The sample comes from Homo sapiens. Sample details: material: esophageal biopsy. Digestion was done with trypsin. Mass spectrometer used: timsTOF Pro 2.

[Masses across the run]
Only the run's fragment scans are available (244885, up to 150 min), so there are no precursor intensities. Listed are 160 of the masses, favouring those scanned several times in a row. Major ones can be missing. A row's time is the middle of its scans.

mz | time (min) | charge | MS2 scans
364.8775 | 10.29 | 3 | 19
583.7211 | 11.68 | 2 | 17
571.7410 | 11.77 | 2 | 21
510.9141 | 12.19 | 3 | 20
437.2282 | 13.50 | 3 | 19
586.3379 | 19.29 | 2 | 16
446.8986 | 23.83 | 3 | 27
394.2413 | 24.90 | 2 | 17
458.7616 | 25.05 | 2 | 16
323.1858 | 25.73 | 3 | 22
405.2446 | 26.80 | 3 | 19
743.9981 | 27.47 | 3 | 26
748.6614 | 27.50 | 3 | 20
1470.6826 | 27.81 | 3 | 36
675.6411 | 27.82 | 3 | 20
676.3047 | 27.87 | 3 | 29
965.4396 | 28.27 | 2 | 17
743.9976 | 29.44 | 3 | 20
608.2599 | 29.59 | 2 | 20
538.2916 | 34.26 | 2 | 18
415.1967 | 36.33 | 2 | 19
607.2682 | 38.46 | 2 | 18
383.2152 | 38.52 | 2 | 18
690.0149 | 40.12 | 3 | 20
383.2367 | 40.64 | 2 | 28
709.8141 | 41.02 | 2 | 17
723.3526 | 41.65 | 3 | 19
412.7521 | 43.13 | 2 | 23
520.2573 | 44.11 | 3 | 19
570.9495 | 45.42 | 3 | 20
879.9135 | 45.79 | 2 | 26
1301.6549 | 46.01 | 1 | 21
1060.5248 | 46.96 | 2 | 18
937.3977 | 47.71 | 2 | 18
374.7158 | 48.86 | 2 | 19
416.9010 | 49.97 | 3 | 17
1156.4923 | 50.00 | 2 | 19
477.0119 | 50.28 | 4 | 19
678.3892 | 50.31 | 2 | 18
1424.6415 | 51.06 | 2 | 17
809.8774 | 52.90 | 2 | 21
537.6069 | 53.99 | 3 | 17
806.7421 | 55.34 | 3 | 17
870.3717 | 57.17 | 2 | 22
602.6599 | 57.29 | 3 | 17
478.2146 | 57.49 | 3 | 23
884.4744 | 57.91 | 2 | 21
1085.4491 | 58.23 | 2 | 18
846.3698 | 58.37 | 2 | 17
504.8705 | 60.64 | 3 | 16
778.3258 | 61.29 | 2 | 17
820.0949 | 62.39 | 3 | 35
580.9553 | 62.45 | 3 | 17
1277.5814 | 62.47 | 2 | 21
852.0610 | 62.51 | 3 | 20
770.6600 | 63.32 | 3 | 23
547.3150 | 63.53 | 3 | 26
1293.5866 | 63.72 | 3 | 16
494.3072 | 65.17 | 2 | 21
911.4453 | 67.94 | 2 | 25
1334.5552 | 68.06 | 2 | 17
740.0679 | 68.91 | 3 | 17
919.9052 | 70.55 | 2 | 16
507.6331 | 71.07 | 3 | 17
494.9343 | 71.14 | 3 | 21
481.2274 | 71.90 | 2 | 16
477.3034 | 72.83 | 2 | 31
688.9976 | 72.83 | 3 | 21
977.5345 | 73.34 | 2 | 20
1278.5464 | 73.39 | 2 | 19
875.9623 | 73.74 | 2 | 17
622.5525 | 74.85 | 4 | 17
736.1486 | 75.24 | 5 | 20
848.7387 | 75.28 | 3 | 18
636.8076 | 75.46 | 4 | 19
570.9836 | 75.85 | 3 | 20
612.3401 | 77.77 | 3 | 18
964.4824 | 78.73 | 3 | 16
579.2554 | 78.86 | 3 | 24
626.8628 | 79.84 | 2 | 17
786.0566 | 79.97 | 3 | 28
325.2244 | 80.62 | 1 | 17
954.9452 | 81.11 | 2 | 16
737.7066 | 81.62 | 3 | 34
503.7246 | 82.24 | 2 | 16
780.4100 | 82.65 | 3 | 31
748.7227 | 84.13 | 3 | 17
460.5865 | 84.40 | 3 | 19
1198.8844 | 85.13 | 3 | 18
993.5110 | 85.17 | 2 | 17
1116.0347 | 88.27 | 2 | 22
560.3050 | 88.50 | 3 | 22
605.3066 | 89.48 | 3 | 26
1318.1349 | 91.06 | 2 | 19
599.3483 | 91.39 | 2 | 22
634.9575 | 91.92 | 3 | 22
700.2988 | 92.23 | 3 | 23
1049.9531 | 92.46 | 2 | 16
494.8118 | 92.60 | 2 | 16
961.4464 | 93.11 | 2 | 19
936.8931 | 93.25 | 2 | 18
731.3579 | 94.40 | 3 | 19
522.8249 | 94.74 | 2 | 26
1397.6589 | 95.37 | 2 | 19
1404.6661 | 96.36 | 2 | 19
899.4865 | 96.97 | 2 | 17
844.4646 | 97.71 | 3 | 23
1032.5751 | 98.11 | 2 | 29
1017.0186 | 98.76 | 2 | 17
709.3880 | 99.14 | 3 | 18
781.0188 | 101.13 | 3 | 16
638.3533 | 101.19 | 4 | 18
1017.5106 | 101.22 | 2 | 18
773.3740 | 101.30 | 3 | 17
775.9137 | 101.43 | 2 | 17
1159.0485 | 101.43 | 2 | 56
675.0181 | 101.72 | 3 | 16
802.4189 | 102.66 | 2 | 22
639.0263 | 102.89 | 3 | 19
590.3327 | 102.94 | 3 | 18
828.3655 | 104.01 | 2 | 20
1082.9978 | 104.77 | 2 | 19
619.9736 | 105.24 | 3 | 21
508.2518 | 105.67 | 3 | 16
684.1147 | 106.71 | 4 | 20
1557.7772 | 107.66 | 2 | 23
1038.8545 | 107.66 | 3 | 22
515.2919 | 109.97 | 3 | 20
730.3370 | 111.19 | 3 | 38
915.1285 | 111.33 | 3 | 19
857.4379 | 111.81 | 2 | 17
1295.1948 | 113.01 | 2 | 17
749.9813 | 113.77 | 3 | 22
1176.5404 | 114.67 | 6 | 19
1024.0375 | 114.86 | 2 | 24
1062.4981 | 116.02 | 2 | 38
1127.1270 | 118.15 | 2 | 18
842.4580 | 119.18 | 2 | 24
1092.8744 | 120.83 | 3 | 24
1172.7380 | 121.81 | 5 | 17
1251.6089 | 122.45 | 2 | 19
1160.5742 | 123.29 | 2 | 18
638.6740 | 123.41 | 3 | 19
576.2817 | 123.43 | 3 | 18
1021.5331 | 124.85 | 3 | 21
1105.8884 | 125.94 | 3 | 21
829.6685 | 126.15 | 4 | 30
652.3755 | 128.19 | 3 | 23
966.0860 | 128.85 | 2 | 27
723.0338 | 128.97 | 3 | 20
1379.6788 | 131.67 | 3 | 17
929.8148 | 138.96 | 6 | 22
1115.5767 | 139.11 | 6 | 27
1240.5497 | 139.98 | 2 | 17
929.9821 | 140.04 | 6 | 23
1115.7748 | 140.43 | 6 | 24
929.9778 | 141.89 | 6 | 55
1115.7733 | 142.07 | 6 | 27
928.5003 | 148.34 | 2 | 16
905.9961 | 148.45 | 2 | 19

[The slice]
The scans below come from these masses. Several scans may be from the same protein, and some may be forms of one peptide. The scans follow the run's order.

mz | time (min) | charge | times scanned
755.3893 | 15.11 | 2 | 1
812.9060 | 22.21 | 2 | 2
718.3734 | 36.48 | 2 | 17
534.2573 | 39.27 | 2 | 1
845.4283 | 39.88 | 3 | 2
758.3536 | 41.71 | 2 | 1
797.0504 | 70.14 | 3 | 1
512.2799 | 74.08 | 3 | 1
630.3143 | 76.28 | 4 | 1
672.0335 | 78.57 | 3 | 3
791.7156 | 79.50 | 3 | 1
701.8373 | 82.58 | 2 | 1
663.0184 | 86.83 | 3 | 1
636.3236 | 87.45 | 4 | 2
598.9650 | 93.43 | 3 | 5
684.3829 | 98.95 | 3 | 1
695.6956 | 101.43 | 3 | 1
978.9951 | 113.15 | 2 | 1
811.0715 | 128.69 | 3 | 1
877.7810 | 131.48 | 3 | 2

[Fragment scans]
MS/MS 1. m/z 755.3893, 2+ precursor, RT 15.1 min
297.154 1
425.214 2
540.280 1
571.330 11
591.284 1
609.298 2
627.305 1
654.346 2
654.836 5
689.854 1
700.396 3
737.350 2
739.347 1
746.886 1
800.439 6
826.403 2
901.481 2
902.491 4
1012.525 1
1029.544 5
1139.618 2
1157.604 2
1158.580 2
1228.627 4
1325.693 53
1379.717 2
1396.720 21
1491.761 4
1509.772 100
Interpretation: [Acetyl]-AAPAQQTTQPGGGKR (secure, 99%)
Fragment annotation: {"1509.772": "p", "1325.693": "y13", "1396.720": "y14", "571.330": "y6", "800.439": "y8", "654.836": "y13-NH3^2", "1029.544": "y10", "1228.627": "y12", "1379.717": "y14-NH3", "1157.604": "y11", "425.214": "int. PAQQ", "901.481": "y9", "654.346": "y13-H2O^2", "609.298": "b6", "689.854": "y14-H2O^2", "627.305": "int. PAQQTT", "1012.525": "y10-NH3", "746.886": "p-NH3^2", "297.154": "int. PAQ", "591.284": "b6-H2O"}

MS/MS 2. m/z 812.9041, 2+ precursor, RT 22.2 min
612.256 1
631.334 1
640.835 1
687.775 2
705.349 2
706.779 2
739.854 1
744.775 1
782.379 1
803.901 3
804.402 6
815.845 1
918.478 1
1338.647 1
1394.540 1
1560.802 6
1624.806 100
Interpretation: SKAELM[Oxidation]EISEDKTK (probable, 90%)
Fragment annotation: {"1624.806": "p", "804.402": "p-NH3^2", "803.901": "p-H2O^2", "705.349": "y12^2", "1338.647": "y11", "739.854": "b13^2", "918.478": "b8"}

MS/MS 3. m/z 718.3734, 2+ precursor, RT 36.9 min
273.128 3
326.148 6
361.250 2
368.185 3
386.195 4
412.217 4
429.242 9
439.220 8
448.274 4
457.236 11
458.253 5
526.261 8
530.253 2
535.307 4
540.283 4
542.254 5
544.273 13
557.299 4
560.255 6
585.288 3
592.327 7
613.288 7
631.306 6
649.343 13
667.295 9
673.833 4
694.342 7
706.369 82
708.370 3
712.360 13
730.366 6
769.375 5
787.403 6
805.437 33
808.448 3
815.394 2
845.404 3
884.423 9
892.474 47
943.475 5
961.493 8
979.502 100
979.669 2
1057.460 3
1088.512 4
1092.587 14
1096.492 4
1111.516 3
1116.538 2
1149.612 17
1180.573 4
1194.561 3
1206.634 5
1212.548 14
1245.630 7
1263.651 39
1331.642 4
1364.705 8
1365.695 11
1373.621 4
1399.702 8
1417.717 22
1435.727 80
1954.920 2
Interpretation: ATGGGLSSVGGGSSTIK (secure, 99%)
Fragment annotation: {"979.502": "y11", "706.369": "y8", "1435.727": "p", "892.474": "y10", "1263.651": "y15", "805.437": "y9", "1149.612": "y13", "1092.587": "y12", "544.273": "b7", "649.343": "y7", "712.360": "b9-H2O", "457.236": "b6", "429.242": "a6", "1364.705": "y16", "526.261": "b7-H2O", "961.493": "y11-H2O", "1245.630": "y15-H2O", "613.288": "b8-H2O", "592.327": "y6", "730.366": "b9", "326.148": "b5-H2O", "631.306": "b8", "787.403": "b10", "769.375": "b10-H2O", "1206.634": "y14", "448.274": "y4", "535.307": "y5", "361.250": "y3"}

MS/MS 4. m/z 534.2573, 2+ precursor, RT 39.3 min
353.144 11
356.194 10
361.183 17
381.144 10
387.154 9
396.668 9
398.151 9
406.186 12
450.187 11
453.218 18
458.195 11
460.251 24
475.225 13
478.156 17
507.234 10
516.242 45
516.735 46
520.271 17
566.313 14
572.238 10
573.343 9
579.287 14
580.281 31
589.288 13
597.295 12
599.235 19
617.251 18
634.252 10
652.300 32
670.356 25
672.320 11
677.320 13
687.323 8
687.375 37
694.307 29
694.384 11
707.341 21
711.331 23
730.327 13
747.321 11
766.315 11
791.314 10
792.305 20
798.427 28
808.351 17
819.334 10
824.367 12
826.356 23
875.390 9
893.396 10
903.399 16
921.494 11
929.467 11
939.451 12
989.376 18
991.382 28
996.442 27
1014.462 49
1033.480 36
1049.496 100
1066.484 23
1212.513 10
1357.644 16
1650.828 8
Interpretation: QLDNIVGER and an aluminium ion in place of three protons (+23.958 Da), position not fixed by the fragments (probable, 90%)
Fragment annotation: {"687.375": "y6", "670.356": "y6-NH3", "460.251": "y4", "826.356": "y7", "707.341": "b6", "361.183": "y3", "808.351": "y7-H2O", "478.156": "b4-NH3", "939.451": "y8", "747.321": "b7-NH3", "353.144": "a3", "893.396": "b8", "573.343": "y5", "875.390": "b8-H2O"}

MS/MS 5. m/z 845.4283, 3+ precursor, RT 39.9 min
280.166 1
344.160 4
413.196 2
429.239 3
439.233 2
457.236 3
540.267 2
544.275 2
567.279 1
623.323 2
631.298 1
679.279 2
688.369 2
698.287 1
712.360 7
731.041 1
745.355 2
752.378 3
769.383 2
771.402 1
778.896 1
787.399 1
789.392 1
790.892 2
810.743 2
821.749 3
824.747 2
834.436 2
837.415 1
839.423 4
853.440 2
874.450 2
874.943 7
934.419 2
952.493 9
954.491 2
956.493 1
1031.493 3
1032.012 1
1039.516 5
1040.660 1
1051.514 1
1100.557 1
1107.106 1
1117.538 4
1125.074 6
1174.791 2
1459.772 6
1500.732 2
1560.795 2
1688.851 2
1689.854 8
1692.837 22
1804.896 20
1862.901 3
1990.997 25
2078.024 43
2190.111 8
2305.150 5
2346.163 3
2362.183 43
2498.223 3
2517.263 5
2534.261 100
Compared with scan 3, the neutral mass is about 1098.53 Da heavier. Recurring here: scan 3's b6, b7, b8 and b10. Shifted by that mass: scan 3's y3 to 1459.772 (y13 here), y8 to 1804.896 (y18 here), y10 to 1990.997 (y20 here), y11 to 2078.024 (y21 here), y14 to 2305.150 (y24 here).
Interpretation: ATGGGLSSVGGGSSTIKYTTTSSSSRK (secure, 99%)
Fragment annotation: {"2534.261": "p", "2078.024": "y21", "2362.183": "y25", "1990.997": "y20", "1804.896": "y18", "952.493": "y19^2", "712.360": "b9-H2O", "1459.772": "y13", "1039.516": "y21^2", "2305.150": "y24", "344.160": "b5", "1117.538": "y10", "839.423": "p-H2O^3", "821.749": "y26^3", "457.236": "b6", "752.378": "y7", "623.323": "y11^2", "544.275": "b7", "954.491": "y9", "769.383": "b10-H2O", "853.440": "y8", "790.892": "b18^2", "874.450": "y17^2", "439.233": "b6-H2O", "787.399": "b10", "837.415": "y16-NH3^2", "631.298": "b8"}

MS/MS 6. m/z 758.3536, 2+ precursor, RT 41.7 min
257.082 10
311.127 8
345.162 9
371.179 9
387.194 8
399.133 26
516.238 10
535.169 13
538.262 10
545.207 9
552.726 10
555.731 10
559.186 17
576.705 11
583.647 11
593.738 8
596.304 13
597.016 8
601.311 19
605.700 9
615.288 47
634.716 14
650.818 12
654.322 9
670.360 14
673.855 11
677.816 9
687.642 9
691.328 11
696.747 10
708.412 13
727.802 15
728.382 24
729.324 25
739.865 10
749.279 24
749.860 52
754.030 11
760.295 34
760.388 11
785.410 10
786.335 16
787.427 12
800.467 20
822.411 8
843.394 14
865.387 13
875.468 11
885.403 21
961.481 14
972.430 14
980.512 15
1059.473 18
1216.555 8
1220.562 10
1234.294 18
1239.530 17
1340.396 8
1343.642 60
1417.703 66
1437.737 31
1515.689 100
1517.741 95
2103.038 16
Interpretation: ATGGGLSSVGGGS[Phospho]STIK (uncertain, 40%) / ATGGGLSSVGGGSS[Phospho]TIK (uncertain, 40%) / ATGGGLSSVGGGSST[Phospho]IK (outside chance, 20%)
Fragment annotation (top candidate): {"1515.689": "p", "1343.642": "y15", "615.288": "y13^2", "729.324": "y7", "885.403": "y9", "1059.473": "y11", "786.335": "y8", "961.481": "y11-H3PO4", "972.430": "y10", "787.427": "y9-H3PO4", "673.855": "y16-H3PO4^2"}

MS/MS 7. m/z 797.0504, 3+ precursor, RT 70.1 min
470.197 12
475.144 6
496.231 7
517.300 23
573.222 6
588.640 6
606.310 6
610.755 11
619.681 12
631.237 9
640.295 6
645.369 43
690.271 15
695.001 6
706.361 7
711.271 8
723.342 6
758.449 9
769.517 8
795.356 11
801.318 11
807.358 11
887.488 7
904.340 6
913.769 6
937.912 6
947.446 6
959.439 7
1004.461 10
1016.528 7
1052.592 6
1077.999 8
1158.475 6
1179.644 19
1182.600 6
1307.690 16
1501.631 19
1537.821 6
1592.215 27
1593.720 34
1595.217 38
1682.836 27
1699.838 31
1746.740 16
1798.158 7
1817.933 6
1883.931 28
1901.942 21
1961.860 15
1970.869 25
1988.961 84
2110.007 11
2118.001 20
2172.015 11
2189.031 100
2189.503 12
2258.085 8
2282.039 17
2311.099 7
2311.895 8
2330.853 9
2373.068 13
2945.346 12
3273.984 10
Interpretation: AEAESW[Oxidation]YQTKYEELQITAGR (probable, 85%) / anything else (outside chance, 15%)
Fragment annotation: {"2189.031": "y18", "1988.961": "y16", "645.369": "y6", "1699.838": "y14", "1883.931": "y15-H2O", "1682.836": "y14-NH3", "517.300": "y5", "1901.942": "y15", "2118.001": "y17", "1307.690": "y11", "690.271": "b6", "2172.015": "y18-NH3", "758.449": "y7", "887.488": "y8", "1016.528": "y9"}

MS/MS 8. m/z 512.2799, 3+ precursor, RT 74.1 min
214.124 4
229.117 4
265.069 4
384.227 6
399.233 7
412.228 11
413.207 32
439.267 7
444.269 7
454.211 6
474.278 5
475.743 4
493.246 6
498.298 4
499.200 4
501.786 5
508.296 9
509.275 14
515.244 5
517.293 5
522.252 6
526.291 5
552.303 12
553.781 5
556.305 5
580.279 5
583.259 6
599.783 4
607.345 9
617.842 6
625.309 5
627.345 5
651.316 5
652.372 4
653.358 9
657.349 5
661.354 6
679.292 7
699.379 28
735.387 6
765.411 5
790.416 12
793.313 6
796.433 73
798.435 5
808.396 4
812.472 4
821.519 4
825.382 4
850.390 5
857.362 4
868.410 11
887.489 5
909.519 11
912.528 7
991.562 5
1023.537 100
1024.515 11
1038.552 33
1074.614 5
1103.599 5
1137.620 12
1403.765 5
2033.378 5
Interpretation: NVSPVELPFGGYKK (secure, 99%)
Fragment annotation: {"796.433": "y7", "1038.552": "y9", "699.379": "y6", "552.303": "y5", "1137.620": "y10", "909.519": "y8", "412.228": "y11^3", "617.842": "y11^2", "661.354": "y12^2", "1403.765": "y13-NH3"}

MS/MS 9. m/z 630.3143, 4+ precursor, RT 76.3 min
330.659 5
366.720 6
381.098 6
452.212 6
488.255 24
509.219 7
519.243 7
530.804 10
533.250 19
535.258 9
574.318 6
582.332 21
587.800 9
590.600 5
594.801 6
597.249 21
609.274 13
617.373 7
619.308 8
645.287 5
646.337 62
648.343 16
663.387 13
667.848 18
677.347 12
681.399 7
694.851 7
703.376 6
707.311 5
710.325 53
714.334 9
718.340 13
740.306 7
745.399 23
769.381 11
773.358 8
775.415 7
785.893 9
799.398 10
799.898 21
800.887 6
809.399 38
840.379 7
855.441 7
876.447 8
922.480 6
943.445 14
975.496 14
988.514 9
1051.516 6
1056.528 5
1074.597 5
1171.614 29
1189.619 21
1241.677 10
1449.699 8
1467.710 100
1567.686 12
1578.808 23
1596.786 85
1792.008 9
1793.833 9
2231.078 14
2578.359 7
Interpretation: RIPIHNEDITYDELVLM[Oxidation]M[Oxidation]QR (probable, 90%)
Fragment annotation: {"1467.710": "b12", "1596.786": "b13", "710.325": "y5", "809.399": "y6", "1171.614": "b10-H2O", "488.255": "b8^2", "745.399": "y6-CH4SO", "597.249": "y4", "1189.619": "b10", "533.250": "y4-CH4SO", "667.848": "b11-H2O^2", "975.496": "b8", "2231.078": "y18-H2O", "1449.699": "b12-H2O", "855.441": "b14^2", "922.480": "y7", "1051.516": "y8", "707.311": "y11-NH3^2"}

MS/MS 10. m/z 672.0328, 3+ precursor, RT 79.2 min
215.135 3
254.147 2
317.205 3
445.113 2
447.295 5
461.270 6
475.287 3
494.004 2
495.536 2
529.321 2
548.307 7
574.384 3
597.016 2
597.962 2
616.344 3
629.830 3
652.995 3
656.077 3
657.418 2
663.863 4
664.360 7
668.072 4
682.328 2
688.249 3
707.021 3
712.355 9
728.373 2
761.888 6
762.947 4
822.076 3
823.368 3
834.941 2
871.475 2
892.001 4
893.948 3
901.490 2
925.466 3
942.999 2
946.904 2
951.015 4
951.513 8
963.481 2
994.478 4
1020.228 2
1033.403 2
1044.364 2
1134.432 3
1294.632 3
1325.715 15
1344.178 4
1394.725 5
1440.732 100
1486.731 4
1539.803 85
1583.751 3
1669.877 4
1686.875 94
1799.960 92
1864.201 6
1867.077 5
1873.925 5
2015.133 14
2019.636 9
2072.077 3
Interpretation: LTLFVN[Deamidated]GQPRPLESSQVK (favoured, 75%) / anything else (outside chance, 25%)
Fragment annotation: {"1440.732": "y13", "1686.875": "y15", "1799.960": "y16", "1539.803": "y14", "1325.715": "y12", "712.355": "y13-NH3^2", "951.513": "y17^2 iso1", "548.307": "y5", "761.888": "y14-NH3^2", "461.270": "y4", "447.295": "a4", "1669.877": "y15-NH3", "951.015": "y17^2", "475.287": "b4", "215.135": "b2", "834.941": "y15-H2O^2"}

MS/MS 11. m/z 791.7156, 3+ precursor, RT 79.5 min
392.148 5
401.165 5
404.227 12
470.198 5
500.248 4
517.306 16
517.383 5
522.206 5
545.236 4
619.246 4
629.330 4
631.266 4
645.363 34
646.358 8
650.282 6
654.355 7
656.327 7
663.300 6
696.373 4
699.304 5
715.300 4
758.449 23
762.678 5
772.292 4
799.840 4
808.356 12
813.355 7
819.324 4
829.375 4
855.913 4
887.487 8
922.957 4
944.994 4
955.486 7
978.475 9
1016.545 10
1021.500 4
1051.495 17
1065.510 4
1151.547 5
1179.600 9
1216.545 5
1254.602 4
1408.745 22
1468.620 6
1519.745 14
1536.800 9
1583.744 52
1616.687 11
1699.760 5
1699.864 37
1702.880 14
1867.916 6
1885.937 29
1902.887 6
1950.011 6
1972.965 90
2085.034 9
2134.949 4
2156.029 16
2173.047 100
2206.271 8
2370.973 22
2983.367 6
Compared with scan 7, the neutral mass is about 16.00 Da lighter. The peaks in common include scan 7's y5, y6, y7, y8, y9 and y14. Shifted by that mass: that scan's y15 to 1885.937, y16 to 1972.965, y18 to 2173.047.
Interpretation: AEAESWYQTKYEELQITAGR (secure, 99%)
Fragment annotation: {"2173.047": "y18", "1972.965": "y16", "1699.864": "y14", "645.363": "y6", "1885.937": "y15", "758.449": "y7", "1408.745": "y12", "1051.495": "y17^2", "2156.029": "y18-NH3", "517.306": "y5", "1519.745": "y13-NH3", "404.227": "y4", "808.356": "b13^2", "1016.545": "y9", "1179.600": "y10", "978.475": "y16-NH3^2", "1536.800": "y13", "887.487": "y8", "654.355": "y11^2", "1468.620": "b12-H2O", "1867.916": "y15-H2O", "401.165": "b4", "1151.547": "y19^2", "819.324": "b7-H2O", "799.840": "b13-NH3^2", "696.373": "y12-NH3^2"}

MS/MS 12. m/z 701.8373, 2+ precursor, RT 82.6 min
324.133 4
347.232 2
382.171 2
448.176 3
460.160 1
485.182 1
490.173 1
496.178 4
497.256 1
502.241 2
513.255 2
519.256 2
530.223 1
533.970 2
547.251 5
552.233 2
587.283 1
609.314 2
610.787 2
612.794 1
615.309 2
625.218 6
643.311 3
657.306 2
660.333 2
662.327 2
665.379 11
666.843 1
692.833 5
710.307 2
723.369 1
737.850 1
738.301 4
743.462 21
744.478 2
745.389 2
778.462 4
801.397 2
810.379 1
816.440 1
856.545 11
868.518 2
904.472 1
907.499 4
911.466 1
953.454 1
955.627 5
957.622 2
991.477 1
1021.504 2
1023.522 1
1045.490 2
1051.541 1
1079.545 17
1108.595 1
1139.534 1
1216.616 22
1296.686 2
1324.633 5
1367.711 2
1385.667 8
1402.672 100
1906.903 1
Interpretation: ADHGDELPFVFR (probable, 90%)
Fragment annotation: {"1402.672": "p", "1216.616": "y10", "1079.545": "y9", "665.379": "y5", "625.218": "b6", "692.833": "p-H2O^2", "778.462": "y6", "907.499": "y7", "496.178": "b5", "324.133": "b3", "738.301": "b7", "710.307": "a7", "657.306": "y11-H2O^2"}
Likely also present: FGNEVIPVTVTVK, 2+, precursor 701.90. Ions: b5 547.251, b6 660.333, y7 743.462, y8 856.545

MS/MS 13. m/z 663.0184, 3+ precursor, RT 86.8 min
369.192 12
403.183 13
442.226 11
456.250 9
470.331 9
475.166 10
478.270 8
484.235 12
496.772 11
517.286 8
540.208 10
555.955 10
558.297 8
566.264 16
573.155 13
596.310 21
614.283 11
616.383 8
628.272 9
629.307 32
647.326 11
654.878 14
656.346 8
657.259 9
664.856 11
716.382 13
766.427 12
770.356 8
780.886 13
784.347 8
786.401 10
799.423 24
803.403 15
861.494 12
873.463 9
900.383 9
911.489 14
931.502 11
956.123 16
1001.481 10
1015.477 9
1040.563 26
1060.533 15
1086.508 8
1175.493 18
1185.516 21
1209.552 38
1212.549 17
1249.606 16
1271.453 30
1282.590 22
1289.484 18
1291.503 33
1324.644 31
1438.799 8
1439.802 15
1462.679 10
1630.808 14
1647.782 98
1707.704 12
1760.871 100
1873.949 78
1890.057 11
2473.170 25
Interpretation: LLLSEEEIEKGVEIEEK (secure, 99%)
Fragment annotation: {"1760.871": "y15", "1647.782": "y14", "1873.949": "y16", "629.307": "y5-H2O", "803.403": "y7", "1060.533": "y9", "780.886": "y13^2", "647.326": "y5", "931.502": "y8", "475.166": "int. SEEE", "786.401": "y7-NH3"}

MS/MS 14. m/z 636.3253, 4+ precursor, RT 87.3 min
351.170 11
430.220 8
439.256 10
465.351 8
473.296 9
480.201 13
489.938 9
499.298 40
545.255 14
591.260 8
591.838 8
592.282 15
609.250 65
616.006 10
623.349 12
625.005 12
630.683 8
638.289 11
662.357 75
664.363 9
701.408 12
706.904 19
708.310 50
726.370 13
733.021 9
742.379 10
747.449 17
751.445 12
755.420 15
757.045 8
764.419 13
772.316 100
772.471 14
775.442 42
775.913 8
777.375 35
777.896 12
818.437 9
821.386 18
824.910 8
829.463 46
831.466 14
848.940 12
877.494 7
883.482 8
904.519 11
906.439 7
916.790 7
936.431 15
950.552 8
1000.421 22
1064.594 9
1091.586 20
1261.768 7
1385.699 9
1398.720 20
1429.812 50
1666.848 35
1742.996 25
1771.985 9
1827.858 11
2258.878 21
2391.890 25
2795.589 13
Interpretation: RIQTYLQSTKPIIDLYEEM[Oxidation]GK (probable, 90%)
Fragment annotation: {"772.316": "y6", "662.357": "b5", "609.250": "y5", "1429.812": "b12", "829.463": "b14^2", "775.442": "b6", "499.298": "b4", "1000.421": "y8", "1091.586": "b9", "706.904": "b12-NH3^2", "747.449": "a6", "936.431": "y8-CH4SO", "545.255": "y5-CH4SO", "726.370": "y12^2", "480.201": "y4", "351.170": "y3", "439.256": "int. PIID", "877.494": "b15-NH3^2"}

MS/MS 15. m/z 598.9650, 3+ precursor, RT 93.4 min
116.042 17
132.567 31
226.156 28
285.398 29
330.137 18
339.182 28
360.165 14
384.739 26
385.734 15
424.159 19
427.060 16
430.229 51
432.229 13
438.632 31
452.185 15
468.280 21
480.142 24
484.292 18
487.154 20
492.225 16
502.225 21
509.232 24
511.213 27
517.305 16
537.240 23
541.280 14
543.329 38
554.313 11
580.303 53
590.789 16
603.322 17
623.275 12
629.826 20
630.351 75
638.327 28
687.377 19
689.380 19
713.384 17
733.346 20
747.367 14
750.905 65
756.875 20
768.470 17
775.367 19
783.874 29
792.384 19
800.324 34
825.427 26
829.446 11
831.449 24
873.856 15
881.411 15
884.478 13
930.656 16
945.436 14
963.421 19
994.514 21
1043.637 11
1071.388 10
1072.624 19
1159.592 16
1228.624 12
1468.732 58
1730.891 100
Interpretation: M[Oxidation]FEIVFEDPKIPGEK (probable, 90%)
Fragment annotation: {"750.905": "y13^2", "580.303": "y10^2", "430.229": "y4", "384.739": "y7^2", "537.240": "b4", "994.514": "y9-H2O", "629.826": "y11^2", "424.159": "b3", "768.470": "y7", "1159.592": "y10"}

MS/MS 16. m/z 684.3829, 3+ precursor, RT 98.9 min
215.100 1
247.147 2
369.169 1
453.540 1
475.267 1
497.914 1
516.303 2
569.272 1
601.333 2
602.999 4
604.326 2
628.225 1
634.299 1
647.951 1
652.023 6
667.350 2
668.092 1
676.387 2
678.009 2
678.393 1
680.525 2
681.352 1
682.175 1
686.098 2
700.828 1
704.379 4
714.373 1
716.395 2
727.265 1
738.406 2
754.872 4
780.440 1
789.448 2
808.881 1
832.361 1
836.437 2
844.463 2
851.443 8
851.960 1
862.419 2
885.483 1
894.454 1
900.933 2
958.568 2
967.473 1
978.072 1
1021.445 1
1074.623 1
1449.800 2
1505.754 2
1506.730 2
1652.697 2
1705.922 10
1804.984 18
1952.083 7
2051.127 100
Interpretation: VFVQKEILDKFTEEVVK (secure, 99%)
Fragment annotation: {"2051.127": "p", "1804.984": "y15", "1705.922": "y14", "851.443": "y7", "1952.083": "y16", "704.379": "y6", "604.326": "y10^2", "1449.800": "y12", "247.147": "b2", "844.463": "y14-H2O^2", "789.448": "b13^2", "716.395": "b12-NH3^2", "780.440": "b13-H2O^2", "678.393": "p-H2O^3", "714.373": "b6-NH3"}

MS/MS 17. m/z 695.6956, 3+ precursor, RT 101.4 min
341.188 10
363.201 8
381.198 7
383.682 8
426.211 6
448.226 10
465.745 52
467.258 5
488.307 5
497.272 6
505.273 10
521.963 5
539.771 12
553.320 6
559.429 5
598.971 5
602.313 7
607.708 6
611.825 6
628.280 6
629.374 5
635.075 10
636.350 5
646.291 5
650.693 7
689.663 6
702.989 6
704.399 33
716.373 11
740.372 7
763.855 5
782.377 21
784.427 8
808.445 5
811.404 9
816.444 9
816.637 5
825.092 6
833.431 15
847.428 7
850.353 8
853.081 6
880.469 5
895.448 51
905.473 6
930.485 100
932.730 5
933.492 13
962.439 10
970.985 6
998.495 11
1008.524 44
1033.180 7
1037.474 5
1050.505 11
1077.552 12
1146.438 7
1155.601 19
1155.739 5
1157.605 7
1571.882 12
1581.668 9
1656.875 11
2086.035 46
Interpretation: KSDPEGPALLFPESELSIR (probable, 90%)
Fragment annotation: {"930.485": "y8", "465.745": "y8^2", "895.448": "b9", "1008.524": "b10", "704.399": "y6", "1155.601": "b11", "833.431": "y7", "1077.552": "y9", "448.226": "b9^2"}

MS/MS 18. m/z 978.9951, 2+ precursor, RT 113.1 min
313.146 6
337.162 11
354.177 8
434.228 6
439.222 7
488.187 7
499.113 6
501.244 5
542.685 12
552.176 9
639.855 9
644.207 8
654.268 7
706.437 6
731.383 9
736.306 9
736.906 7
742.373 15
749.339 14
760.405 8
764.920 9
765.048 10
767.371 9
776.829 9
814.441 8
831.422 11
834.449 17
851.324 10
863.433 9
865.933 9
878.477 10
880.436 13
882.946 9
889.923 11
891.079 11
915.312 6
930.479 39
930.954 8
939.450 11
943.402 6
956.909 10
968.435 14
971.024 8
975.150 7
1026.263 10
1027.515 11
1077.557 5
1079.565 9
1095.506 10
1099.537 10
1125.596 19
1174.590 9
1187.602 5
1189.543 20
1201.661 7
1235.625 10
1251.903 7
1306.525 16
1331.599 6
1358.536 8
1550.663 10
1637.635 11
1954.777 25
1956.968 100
Compared with scan 17, the neutral mass is about 128.09 Da lighter. Shared peaks include that scan's y8 and y9. Shifted by that mass: scan 17's b9 to 767.371 (b8 here), b10 to 880.436 (b9 here), b11 to 1027.515 (b10 here).
Interpretation: SDPEGPALLFPESELSIR (probable, 90%)
Fragment annotation: {"930.479": "y8", "749.339": "b8-H2O", "880.436": "b9", "1027.515": "b10", "767.371": "b8", "764.920": "y14^2", "654.268": "b7", "1077.557": "y9"}

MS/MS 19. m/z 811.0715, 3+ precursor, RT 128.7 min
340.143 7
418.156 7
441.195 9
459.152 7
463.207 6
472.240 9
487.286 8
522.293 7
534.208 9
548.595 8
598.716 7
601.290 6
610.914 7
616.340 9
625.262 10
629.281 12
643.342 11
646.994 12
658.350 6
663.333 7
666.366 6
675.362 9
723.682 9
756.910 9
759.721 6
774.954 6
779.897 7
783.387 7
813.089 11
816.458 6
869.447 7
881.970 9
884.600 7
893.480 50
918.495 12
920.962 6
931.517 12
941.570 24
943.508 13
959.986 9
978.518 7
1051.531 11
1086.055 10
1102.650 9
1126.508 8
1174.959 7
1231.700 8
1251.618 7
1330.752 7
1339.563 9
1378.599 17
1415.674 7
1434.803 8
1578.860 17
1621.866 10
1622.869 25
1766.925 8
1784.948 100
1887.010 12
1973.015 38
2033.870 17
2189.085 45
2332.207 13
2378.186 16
Interpretation: EISESTPVEEVEALFKGDNLPK (probable, 90%)
Fragment annotation: {"1784.948": "y16", "2189.085": "y20", "1973.015": "y18", "943.508": "y17^2", "629.281": "b6-H2O", "918.495": "y8", "1051.531": "y19^2", "643.342": "y6", "1086.055": "y20-H2O^2", "441.195": "b4-H2O", "616.340": "y11^2", "1766.925": "y16-H2O", "1330.752": "y12", "978.518": "y18-NH3^2"}

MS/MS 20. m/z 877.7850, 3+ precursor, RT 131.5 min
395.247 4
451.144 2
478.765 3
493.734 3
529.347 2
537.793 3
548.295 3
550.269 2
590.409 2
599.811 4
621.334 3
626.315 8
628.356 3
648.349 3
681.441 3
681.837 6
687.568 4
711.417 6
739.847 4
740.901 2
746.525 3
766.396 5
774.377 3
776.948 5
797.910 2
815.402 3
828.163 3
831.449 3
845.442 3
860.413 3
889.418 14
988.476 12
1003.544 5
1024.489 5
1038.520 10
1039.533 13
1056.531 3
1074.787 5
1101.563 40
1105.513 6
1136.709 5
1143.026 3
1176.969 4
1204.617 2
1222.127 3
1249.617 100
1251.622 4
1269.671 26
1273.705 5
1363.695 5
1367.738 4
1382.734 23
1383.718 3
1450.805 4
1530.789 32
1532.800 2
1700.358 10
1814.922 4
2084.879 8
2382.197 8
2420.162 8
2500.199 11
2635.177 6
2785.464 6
Interpretation: FRENVQDVLPALPNPDDYFLLR (probable, 90%)
Fragment annotation: {"1249.617": "y10", "1101.563": "b9", "1530.789": "y13", "1382.734": "b12", "889.418": "b7", "988.476": "b8", "1038.520": "y8", "711.417": "y5", "599.811": "b10^2", "774.377": "b6"}

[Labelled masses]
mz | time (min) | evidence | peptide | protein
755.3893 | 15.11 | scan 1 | [Acetyl]-AAPAQQTTQPGGGKR | THUMPD1
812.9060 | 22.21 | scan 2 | SKAELM[Oxidation]EISEDKTK | SSB
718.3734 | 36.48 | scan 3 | ATGGGLSSVGGGSSTIK | KRT6B (or a close relative), a contaminant
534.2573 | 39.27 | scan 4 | QLDNIVGER + an aluminium ion in place of three protons (+23.958 Da) (site open) | KRT6B (or a close relative), a contaminant
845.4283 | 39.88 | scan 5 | ATGGGLSSVGGGSSTIKYTTTSSSSRK | KRT6B (or a close relative), a contaminant
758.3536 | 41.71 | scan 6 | ATGGGLSSVGGGS[Phospho]STIK (site uncertain) | KRT6B (or a close relative), a contaminant
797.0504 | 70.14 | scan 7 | AEAESW[Oxidation]YQTKYEELQITAGR | KRT6B (or a close relative), a contaminant
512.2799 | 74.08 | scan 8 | NVSPVELPFGGYKK | ALDH9A1
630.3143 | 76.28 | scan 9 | RIPIHNEDITYDELVLM[Oxidation]M[Oxidation]QR | TFG
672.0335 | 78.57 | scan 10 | LTLFVN[Deamidated]GQPRPLESSQVK (uncertain) | TFG, if the peptide is right
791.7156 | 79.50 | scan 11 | AEAESWYQTKYEELQITAGR | KRT6B (or a close relative), a contaminant
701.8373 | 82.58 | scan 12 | ADHGDELPFVFR | CES2
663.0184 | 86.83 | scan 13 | LLLSEEEIEKGVEIEEK | PPCS
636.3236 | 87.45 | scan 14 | RIQTYLQSTKPIIDLYEEM[Oxidation]GK | CMPK1
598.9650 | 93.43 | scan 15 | M[Oxidation]FEIVFEDPKIPGEK | EPRS1
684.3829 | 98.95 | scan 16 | VFVQKEILDKFTEEVVK | ALDH9A1
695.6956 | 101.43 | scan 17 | KSDPEGPALLFPESELSIR | SLC39A11
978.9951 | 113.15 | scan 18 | SDPEGPALLFPESELSIR | SLC39A11
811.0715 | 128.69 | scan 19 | EISESTPVEEVEALFKGDNLPK | LARP4B
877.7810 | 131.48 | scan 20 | FRENVQDVLPALPNPDDYFLLR | SEC14L2 (or a close relative)

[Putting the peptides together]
- Scans 3, 4, 5, 6, 7 and 11: 4 peptides of Keratin, type II cytoskeletal 6B (KRT6B, P04259), a common contaminant. These scans cover residues 224-232, 350-369 and 534-560 of its 564 residues.
- Scans 8 and 16: 2 peptides of 4-trimethylaminobutyraldehyde dehydrogenase (ALDH9A1, P49189). These scans cover residues 294-310 and 449-462 of its 494 residues.
- Scans 17 and 18: 2 peptides of Zinc transporter ZIP11 (SLC39A11, Q8N1S5). These scans cover residues 124-142 of its 342 residues.